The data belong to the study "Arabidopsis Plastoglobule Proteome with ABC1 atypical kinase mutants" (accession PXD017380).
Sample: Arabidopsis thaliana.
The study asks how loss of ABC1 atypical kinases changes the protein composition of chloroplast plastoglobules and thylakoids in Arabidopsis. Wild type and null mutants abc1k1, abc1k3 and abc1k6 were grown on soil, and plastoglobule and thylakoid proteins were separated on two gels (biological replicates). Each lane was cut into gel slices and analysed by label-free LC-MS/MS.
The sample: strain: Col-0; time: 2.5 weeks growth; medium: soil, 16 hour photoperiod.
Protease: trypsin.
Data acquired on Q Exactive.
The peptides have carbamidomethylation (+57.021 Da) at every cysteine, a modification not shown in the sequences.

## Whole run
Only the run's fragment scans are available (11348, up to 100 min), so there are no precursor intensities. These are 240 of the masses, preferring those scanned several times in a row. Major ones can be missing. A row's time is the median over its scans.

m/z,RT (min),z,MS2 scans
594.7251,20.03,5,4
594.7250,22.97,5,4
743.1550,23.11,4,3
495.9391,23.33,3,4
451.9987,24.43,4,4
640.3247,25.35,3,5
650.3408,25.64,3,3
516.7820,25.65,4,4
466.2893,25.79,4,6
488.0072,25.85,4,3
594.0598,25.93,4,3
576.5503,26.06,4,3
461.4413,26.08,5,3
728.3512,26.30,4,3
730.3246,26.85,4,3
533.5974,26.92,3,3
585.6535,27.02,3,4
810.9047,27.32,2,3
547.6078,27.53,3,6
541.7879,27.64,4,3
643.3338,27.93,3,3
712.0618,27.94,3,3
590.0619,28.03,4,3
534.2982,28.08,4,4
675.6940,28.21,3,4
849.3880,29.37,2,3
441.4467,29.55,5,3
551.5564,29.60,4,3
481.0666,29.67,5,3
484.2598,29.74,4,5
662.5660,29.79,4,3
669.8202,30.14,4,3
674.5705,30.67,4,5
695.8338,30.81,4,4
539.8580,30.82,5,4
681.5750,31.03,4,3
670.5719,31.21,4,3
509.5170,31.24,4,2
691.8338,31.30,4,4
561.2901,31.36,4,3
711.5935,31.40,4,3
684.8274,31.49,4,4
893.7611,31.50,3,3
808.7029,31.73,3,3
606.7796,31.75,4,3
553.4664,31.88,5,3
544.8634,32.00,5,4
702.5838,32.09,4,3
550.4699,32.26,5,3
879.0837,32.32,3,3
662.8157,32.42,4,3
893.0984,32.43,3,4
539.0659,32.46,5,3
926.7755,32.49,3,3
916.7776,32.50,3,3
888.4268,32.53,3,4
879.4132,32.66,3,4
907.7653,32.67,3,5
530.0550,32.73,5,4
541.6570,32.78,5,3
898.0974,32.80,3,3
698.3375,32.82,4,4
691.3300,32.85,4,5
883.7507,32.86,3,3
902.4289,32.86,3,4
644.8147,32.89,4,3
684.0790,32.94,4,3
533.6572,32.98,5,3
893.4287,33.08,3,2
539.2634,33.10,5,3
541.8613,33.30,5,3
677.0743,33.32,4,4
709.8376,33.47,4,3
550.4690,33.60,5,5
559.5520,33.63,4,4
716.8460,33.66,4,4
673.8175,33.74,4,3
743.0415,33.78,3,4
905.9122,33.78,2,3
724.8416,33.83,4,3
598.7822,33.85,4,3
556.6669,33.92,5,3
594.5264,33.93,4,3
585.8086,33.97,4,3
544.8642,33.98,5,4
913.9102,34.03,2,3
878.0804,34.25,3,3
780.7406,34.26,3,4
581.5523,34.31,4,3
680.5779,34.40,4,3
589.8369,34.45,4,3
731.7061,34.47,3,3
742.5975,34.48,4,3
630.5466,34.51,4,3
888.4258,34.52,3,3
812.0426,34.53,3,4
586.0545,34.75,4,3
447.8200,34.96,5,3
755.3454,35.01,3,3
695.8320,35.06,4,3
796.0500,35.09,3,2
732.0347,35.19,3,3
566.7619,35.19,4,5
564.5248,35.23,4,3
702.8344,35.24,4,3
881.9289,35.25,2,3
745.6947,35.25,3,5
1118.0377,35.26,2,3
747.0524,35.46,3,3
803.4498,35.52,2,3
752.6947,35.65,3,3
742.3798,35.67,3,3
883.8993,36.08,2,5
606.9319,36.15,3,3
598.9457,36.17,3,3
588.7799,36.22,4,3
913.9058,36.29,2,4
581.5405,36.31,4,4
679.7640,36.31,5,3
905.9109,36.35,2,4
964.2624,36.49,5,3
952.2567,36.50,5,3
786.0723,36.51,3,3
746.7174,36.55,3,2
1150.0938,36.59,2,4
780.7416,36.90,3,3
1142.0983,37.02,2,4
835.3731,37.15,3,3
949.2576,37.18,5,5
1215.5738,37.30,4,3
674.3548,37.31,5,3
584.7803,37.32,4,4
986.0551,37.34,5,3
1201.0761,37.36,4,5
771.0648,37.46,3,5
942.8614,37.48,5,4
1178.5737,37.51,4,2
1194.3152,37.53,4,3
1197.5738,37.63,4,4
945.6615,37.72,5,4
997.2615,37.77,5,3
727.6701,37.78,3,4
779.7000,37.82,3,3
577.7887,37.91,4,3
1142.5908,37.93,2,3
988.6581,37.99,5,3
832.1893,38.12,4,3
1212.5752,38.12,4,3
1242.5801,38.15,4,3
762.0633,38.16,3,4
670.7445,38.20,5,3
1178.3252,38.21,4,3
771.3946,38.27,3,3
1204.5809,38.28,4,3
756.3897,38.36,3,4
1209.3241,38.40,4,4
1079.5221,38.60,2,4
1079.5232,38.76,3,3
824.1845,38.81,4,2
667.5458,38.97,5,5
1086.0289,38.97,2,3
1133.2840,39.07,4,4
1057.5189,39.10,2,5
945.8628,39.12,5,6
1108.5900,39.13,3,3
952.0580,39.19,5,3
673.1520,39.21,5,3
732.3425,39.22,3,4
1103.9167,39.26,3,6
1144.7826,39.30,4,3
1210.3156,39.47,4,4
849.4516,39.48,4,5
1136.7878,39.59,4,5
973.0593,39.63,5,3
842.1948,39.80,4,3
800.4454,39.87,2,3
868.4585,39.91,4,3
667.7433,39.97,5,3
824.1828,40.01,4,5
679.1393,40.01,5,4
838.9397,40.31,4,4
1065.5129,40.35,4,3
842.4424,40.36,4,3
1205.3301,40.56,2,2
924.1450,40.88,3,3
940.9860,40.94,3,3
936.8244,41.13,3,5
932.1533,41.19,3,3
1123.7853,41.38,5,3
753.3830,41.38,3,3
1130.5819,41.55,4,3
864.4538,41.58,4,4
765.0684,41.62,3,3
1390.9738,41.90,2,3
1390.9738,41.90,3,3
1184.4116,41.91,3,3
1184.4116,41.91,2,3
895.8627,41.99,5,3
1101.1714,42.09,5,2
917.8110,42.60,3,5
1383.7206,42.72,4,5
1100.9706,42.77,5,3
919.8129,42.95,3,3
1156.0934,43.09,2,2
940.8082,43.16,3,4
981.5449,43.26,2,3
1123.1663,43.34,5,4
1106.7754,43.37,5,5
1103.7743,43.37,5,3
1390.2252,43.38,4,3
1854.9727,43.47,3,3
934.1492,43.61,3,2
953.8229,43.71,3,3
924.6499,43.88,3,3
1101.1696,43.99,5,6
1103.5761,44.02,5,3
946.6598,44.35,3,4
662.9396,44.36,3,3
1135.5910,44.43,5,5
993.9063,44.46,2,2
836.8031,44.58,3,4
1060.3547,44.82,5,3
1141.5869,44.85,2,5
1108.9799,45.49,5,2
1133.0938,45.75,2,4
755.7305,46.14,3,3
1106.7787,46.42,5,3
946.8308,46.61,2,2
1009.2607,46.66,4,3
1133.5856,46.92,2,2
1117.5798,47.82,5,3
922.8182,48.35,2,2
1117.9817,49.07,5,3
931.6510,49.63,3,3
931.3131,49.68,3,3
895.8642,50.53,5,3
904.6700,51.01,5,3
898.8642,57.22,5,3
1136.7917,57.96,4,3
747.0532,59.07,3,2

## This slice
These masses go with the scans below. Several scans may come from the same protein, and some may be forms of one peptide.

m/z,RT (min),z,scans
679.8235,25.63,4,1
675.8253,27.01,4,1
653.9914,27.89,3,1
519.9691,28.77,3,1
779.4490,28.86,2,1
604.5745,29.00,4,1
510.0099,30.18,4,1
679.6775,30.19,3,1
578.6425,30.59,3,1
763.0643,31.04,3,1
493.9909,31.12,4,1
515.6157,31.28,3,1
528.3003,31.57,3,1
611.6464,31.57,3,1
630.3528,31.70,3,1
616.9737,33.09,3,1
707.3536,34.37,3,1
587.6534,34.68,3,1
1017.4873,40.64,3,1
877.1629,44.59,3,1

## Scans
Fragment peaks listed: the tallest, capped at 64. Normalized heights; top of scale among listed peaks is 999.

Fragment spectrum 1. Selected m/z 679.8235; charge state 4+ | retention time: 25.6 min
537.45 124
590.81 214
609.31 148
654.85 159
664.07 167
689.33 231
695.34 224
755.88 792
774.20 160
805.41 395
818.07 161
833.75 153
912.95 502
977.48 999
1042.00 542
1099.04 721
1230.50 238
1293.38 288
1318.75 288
Candidate sequences:
#1 NSTAM(ox)LEENTVSDKTSANGFQGSRR (0.90)
Protein: Protein SUPPRESSOR OF QUENCHING 1, chloroplastic (SOQ1, Q8VZ10)
Fragment annotation:
654.85,y12 2+
755.88,y14 2+
805.41,y15 2+
912.95,y17 2+
977.48,y18 2+
1042.00,y19 2+

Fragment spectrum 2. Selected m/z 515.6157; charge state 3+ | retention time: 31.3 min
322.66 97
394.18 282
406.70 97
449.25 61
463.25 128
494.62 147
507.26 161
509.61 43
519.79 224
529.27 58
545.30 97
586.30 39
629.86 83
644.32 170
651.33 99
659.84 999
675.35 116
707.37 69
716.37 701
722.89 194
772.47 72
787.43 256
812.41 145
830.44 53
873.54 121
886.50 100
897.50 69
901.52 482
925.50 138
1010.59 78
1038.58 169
Candidate sequences:
#1 LIFRELEHICSK (0.99)
Protein: Phosphoglucan, water dikinase, chloroplastic (GWD3, Q6ZY51)
Fragment annotation:
322.66,y5 2+
394.18,y3
507.26,y4
509.61,parent-H2O 3+
519.79,b8 2+
586.30,y9 2+
644.32,y5
651.33,y10-NH3 2+
659.84,y10 2+
707.37,y11-H2O 2+
716.37,y11 2+
772.47,b6
901.52,b7
1010.59,a8
1038.58,b8

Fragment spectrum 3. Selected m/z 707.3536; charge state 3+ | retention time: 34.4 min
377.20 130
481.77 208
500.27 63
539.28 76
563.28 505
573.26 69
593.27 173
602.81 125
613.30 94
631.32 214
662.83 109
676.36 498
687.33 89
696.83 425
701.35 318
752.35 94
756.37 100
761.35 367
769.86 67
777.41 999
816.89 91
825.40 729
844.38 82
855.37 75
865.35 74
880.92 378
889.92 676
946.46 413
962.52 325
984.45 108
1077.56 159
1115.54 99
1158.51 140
Candidate sequences:
#1 DLLEKEGEEDGKTIWAMR (0.99)
Protein: Phosphoglucan, water dikinase, chloroplastic (GWD3, Q6ZY51)
Fragment annotation:
481.77,y8 2+
500.27,int(LEKE)
539.28,y9 2+
563.28,y4
631.32,y16 3+
676.36,y5
696.83,y12 2+
701.35,parent-H2O 3+
752.35,y13-H2O 2+
761.35,y13 2+
777.41,y6
816.89,y14-NH3 2+
825.40,y14 2+
880.92,y15-H2O 2+
889.92,y15 2+
946.46,y16 2+
962.52,y8
1077.56,y9
1158.51,b10

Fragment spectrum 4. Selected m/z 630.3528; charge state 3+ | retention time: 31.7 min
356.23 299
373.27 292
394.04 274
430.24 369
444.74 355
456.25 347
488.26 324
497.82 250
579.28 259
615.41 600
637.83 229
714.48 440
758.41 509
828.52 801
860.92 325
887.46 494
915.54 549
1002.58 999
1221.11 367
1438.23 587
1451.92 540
Candidate sequences:
#1 KRLDTSGESSNVLELIK (0.90)
Protein: Phosphoglucan, water dikinase, chloroplastic (GWD3, Q6ZY51)
Fragment annotation:
373.27,y3
456.25,int(NVLE)
579.28,b11-H2O 2+
615.41,y5
637.83,b12 2+
714.48,y6
758.41,b7
828.52,y7
887.46,b8
915.54,y8
1002.58,y9

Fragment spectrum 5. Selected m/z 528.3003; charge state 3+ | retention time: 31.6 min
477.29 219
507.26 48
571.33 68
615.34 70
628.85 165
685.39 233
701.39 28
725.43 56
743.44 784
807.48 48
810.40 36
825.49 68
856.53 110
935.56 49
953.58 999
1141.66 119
Candidate sequences:
#1 NVLDSTPLPTRLEK (0.90)
Protein: Protein SUPPRESSOR OF QUENCHING 1, chloroplastic (SOQ1, Q8VZ10)
Fragment annotation:
477.29,y8 2+
571.33,y10 2+
628.85,y11 2+
685.39,y12 2+
725.43,y6-H2O
743.44,y6
856.53,y7
935.56,y8-H2O
953.58,y8
1141.66,y10

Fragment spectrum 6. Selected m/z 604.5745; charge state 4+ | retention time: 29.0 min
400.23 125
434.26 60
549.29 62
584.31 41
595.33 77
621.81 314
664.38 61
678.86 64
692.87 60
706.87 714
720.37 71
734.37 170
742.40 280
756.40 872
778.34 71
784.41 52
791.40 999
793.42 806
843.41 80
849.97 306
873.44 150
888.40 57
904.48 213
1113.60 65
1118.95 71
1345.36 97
Candidate sequences:
#1 KGVDPSPYRQNLGVIGGQDVTSK (0.90)
Protein: F13K23.5 protein (F13K23.5, Q9LPW9)
Fragment annotation:
434.26,y4
549.29,y5
584.31,b6
621.81,b11 2+
706.87,b13 2+
734.37,y7
756.40,b14 2+
791.40,y8
904.48,y9

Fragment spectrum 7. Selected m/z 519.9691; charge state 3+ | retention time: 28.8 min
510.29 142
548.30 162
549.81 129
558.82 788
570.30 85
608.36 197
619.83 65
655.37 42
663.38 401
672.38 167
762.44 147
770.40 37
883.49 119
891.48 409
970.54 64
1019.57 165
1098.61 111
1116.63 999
Candidate sequences:
#1 TLQVPKETINSISK (0.99)
Protein: Phosphoglucan, water dikinase, chloroplastic (GWD3, Q6ZY51)
Fragment annotation:
510.29,y9 2+
548.30,y5
549.81,y10-H2O 2+
558.82,y10 2+
608.36,y11 2+
663.38,y12-H2O 2+
672.38,y12 2+
762.44,y7
891.48,y8
1019.57,y9
1098.61,y10-H2O
1116.63,y10

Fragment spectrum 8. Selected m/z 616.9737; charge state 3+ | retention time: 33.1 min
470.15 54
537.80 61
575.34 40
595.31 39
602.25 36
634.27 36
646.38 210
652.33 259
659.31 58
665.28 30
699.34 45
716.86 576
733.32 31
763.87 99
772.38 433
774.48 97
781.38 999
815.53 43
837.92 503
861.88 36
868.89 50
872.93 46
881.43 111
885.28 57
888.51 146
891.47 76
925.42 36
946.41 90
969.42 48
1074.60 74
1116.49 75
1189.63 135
Candidate sequences:
#1 SSLEENDWNKAESLVK (0.99)
Protein: F13K23.5 protein (F13K23.5, Q9LPW9)
Fragment annotation:
537.80,y9 2+
575.34,y5
595.31,y10 2+
646.38,y6
652.33,y11 2+
716.86,y12 2+
772.38,y13-H2O 2+
774.48,y7
781.38,y13 2+
837.92,y14 2+
872.93,y15-NH3 2+
881.43,y15 2+
888.51,y8
1074.60,y9
1189.63,y10

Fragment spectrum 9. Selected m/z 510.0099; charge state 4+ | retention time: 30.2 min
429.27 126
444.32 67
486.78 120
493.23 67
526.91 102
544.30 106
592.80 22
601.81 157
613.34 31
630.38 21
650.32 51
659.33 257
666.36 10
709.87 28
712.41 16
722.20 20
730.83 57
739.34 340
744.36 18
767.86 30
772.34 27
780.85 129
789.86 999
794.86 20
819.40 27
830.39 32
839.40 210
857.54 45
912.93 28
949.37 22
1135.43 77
Candidate sequences:
#1 IVFVTCDDDDKVADIRR (0.99)
Protein: Phosphoglucan, water dikinase, chloroplastic (GWD3, Q6ZY51)
Fragment annotation:
429.27,y7 2+
486.78,y8 2+
493.23,y12 3+
526.91,y13 3+
544.30,y9 2+
592.80,y10-H2O 2+
601.81,y10 2+
613.34,y5-NH3
630.38,y5
650.32,y11-H2O 2+
659.33,y11 2+
712.41,y6-NH3
730.83,b13-H2O 2+
739.34,y12 2+
780.85,y13-H2O 2+
789.86,y13 2+
830.39,y14-H2O 2+
839.40,y14 2+
857.54,y7
912.93,y15 2+

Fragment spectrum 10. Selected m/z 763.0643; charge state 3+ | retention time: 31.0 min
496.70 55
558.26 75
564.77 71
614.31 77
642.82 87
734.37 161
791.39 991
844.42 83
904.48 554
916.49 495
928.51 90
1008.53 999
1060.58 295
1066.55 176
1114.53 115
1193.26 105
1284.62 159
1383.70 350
Against scan 6, the neutral mass is about 128.10 Da lighter. Recurring here: that scan's y7, y8 and y9. Moved by the same mass, divided by the ion's charge: scan 6's b13 2+ to 642.82 (b12 2+ here).
Candidate sequences:
#1 GVDPSPYRQNLGVIGGQDVTSK (0.90)
Protein: F13K23.5 protein (F13K23.5, Q9LPW9)
Fragment annotation:
614.31,b11 2+
642.82,b12 2+
734.37,y7
791.39,y8
904.48,y9
916.49,y17 2+
1008.53,y19 2+
1060.58,y11
1114.53,b10
1284.62,b12
1383.70,b13

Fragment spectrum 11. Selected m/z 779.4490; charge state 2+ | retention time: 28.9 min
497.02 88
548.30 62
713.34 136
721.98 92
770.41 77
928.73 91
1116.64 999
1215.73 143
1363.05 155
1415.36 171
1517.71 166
Candidate sequences:
#1 TLQVPKETINSISK (0.60)
Protein: Phosphoglucan, water dikinase, chloroplastic (GWD3, Q6ZY51), if the peptide is right
Fragment annotation:
548.30,y5
1116.64,y10

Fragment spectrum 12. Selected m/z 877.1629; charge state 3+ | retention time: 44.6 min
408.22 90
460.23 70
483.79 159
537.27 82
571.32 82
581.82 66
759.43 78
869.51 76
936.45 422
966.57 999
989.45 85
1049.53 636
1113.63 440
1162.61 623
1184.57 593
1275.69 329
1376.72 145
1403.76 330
Candidate sequences:
#1 RLTAEYSDLLLQIFPPNVEILGK (0.90)
Protein: Phosphoglucan, water dikinase, chloroplastic (GWD3, Q6ZY51)
Fragment annotation:
483.79,y9 2+
537.27,int(PPNVE)
571.32,b5
581.82,b10 2+
869.51,y8
936.45,b8
966.57,y9
1049.53,b9
1113.63,y10
1162.61,b10
1275.69,b11
1403.76,b12

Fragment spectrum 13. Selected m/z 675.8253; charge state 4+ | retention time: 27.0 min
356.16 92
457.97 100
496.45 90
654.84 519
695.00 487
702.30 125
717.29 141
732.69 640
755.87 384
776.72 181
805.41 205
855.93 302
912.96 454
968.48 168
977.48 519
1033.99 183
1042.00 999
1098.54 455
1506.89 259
Against scan 1, the neutral mass is about 15.99 Da lighter. Recurring here: scan 1's y12 2+, y14 2+, y15 2+, y17 2+, y18 2+ and y19 2+.
Candidate sequences:
#1 NSTAMLEENTVSDKTSANGFQGSRR (0.90)
Protein: Protein SUPPRESSOR OF QUENCHING 1, chloroplastic (SOQ1, Q8VZ10)
Fragment annotation:
356.16,b4-H2O
654.84,y12 2+
695.00,y19 3+
732.69,y20 3+
755.87,y14 2+
805.41,y15 2+
855.93,y16 2+
912.96,y17 2+
968.48,y18-H2O 2+
977.48,y18 2+
1042.00,y19 2+
1098.54,y20 2+

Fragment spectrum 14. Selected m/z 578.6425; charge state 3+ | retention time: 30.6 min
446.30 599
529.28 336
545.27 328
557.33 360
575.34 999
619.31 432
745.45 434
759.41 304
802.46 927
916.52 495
Candidate sequences:
#1 FKEVDQANGGIESVIK (0.90)
Protein: MICOS complex subunit MIC60, mitochondrial (MIC60, Q9ASV5)
Fragment annotation:
446.30,y4
557.33,y5-H2O
575.34,y5
619.31,b5
745.45,y7
916.52,y9

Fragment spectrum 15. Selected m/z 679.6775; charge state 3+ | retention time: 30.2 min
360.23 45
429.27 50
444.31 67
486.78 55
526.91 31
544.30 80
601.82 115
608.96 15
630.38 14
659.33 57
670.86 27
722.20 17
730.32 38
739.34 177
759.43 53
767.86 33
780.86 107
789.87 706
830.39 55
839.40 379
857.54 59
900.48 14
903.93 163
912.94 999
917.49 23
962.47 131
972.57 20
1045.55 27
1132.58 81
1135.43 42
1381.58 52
The same neutral mass as scan 9, in a different charge state and at about the same time. Shared peaks include that scan's y8 2+, y9 2+, y10 2+, y11 2+, y12 2+, y13 2+, y14 2+ and y15 2+.
Candidate sequences:
#1 IVFVTCDDDDKVADIRR (0.99)
Protein: Phosphoglucan, water dikinase, chloroplastic (GWD3, Q6ZY51)
Fragment annotation:
360.23,b3
429.27,y7 2+
444.31,y3
486.78,y8 2+
544.30,y9 2+
601.82,y10 2+
608.96,y15 3+
630.38,y5
659.33,y11 2+
730.32,y12-H2O 2+
739.34,y12 2+
780.86,y13-H2O 2+
789.87,y13 2+
830.39,y14-H2O 2+
839.40,y14 2+
857.54,y7
903.93,y15-H2O 2+
912.94,y15 2+
962.47,y16 2+
972.57,y8

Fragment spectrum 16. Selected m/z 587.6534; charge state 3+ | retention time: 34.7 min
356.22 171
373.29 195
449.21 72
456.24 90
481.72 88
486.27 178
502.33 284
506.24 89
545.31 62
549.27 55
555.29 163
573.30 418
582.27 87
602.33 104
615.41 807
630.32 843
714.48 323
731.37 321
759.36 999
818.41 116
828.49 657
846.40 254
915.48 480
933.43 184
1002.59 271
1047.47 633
Compared with scan 4, this peptide measures about 128.10 Da lighter. Recurring here: that scan's y5, y6 and y9. Moved by the same mass: that scan's b7 to 630.32 (b6 here), b8 to 759.36 (b7 here).
Candidate sequences:
#1 RLDTSGESSNVLELIK (0.99)
Protein: Phosphoglucan, water dikinase, chloroplastic (GWD3, Q6ZY51)
Fragment annotation:
373.29,y3
486.27,b4
502.33,y4
555.29,b5-H2O
573.30,b5
602.33,a6
615.41,y5
630.32,b6
714.48,y6
731.37,a7
759.36,b7
818.41,a8
846.40,b8
933.43,b9
1002.59,y9
1047.47,b10

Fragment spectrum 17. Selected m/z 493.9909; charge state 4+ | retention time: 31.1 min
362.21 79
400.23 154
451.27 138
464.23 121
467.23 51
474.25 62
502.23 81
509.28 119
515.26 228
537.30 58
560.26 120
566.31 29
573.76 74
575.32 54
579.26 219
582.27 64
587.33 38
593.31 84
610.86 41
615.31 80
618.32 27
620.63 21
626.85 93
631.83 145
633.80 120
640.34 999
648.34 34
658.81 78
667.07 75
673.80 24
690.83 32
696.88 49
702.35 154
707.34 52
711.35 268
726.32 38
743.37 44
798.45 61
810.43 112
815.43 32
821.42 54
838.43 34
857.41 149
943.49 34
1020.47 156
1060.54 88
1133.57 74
Candidate sequences:
#1 LDHQVNFGDHVAMFGSAK (0.99)
Protein: Phosphoglucan, water dikinase, chloroplastic (GWD3, Q6ZY51)
Fragment annotation:
362.21,y4
474.25,y9 2+
509.28,y5
560.26,y11 2+
573.76,b10-NH3 2+
582.27,b10 2+
593.31,b5
620.63,y17 3+
633.80,y12 2+
658.81,b12-NH3 2+
690.83,y13 2+
707.34,b6
711.35,y7
810.43,y8

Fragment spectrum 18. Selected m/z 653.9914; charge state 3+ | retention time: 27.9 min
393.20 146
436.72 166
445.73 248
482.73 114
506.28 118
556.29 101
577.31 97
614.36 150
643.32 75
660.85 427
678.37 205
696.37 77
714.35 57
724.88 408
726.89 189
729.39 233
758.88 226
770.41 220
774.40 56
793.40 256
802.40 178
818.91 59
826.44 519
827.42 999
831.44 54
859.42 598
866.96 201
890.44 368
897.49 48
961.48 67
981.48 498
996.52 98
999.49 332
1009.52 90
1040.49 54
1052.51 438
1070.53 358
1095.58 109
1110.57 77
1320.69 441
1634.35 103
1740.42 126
Candidate sequences:
#1 ELNSGLRNDAPDTAIAM(ox)R (0.99)
Protein: Phosphoglucan, water dikinase, chloroplastic (GWD3, Q6ZY51)
Fragment annotation:
393.20,y3
436.72,y8-H2O 2+
445.73,y8 2+
506.28,y4
577.31,y5
614.36,y6-CH4SO
678.37,y6
726.89,y14-CH4SO 2+
729.39,y7-CH4SO
758.88,y14 2+
770.41,b7
793.40,y7
802.40,y15 2+
826.44,y8-CH4SO
827.42,y16-CH4SO 2+
859.42,y16 2+
890.44,y8
961.48,y9
981.48,b9-H2O
999.49,b9
1052.51,b10-H2O
1070.53,b10

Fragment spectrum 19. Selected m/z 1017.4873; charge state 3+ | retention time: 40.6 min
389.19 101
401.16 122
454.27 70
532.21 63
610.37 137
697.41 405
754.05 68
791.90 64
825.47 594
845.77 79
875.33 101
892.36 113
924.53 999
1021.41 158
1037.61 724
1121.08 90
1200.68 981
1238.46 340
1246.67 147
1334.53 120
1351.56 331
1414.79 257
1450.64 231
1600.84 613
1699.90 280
Candidate sequences:
#1 NFGCAQDVEGCLVGEDVYIVQSRPQPL (0.99)
Protein: Phosphoglucan, water dikinase, chloroplastic (GWD3, Q6ZY51)
Fragment annotation:
454.27,y4
610.37,y5
697.41,y6
791.90,y14-H2O 2+
825.47,y7
875.33,b8-NH3
892.36,b8
924.53,y8
1021.41,b9
1037.61,y9
1121.08,y20-NH3 2+
1200.68,y10
1238.46,b11
1334.53,b12-NH3
1351.56,b12
1414.79,y12
1450.64,b13
1600.84,y14
1699.90,y15

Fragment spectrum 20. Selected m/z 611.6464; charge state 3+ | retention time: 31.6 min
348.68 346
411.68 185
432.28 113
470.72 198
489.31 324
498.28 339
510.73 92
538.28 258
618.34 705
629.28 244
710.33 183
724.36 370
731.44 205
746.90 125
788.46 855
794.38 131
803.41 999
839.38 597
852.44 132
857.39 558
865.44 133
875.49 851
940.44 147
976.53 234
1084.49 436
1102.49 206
Candidate sequences:
#1 EVGRNWDTSGLEGTALK (0.99)
Protein: Phosphoglucan, water dikinase, chloroplastic (GWD3, Q6ZY51)
Fragment annotation:
432.28,y4
470.72,b8-H2O 2+
489.31,y5
538.28,b5-H2O
618.34,y6
724.36,b6-H2O
731.44,y7
788.46,y8
794.38,y15-NH3 2+
839.38,b7-H2O
852.44,y16 2+
857.39,b7
875.49,y9
940.44,b8-H2O
976.53,y10
1084.49,b10-H2O
1102.49,b10

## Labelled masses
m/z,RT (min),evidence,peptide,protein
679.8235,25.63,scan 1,NSTAM(ox)LEENTVSDKTSANGFQGSRR,SOQ1
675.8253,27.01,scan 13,NSTAMLEENTVSDKTSANGFQGSRR,SOQ1
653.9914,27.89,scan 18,ELNSGLRNDAPDTAIAM(ox)R,GWD3
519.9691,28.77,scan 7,TLQVPKETINSISK,GWD3
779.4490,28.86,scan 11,TLQVPKETINSISK (uncertain),"GWD3, if the peptide is right"
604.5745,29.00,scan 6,KGVDPSPYRQNLGVIGGQDVTSK,F13K23.5
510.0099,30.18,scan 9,IVFVTCDDDDKVADIRR,GWD3
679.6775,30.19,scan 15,IVFVTCDDDDKVADIRR,GWD3
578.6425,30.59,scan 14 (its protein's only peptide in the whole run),FKEVDQANGGIESVIK,MIC60 (rests on one peptide)
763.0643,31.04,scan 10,GVDPSPYRQNLGVIGGQDVTSK,F13K23.5
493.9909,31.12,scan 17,LDHQVNFGDHVAMFGSAK,GWD3
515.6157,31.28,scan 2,LIFRELEHICSK,GWD3
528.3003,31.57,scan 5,NVLDSTPLPTRLEK,SOQ1
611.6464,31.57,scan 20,EVGRNWDTSGLEGTALK,GWD3
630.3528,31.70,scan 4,KRLDTSGESSNVLELIK,GWD3
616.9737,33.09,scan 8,SSLEENDWNKAESLVK,F13K23.5
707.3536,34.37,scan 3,DLLEKEGEEDGKTIWAMR,GWD3
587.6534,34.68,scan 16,RLDTSGESSNVLELIK,GWD3
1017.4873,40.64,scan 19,NFGCAQDVEGCLVGEDVYIVQSRPQPL,GWD3
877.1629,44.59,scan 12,RLTAEYSDLLLQIFPPNVEILGK,GWD3

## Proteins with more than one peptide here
- Scans 1, 5 and 13: 2 peptides of Protein SUPPRESSOR OF QUENCHING 1, chloroplastic (SOQ1, Q8VZ10). These scans cover residues 299-323 and 542-555 of its 1055 residues.
- Scans 2, 3, 4, 7, 9, 12, 15, 16, 17, 18, 19 and 20: 11 peptides of Phosphoglucan, water dikinase, chloroplastic (GWD3, Q6ZY51). These scans cover residues 80-97, 235-251, 321-332, 468-484, 499-516, 600-617, 627-649, 769-785, 962-975 and 1170-1196 of its 1196 residues. Scan 11 may belong here too.
- Scans 6, 8 and 10: 3 peptides of F13K23.5 protein (F13K23.5, Q9LPW9). These scans cover residues 407-422 and 471-493 of its 775 residues.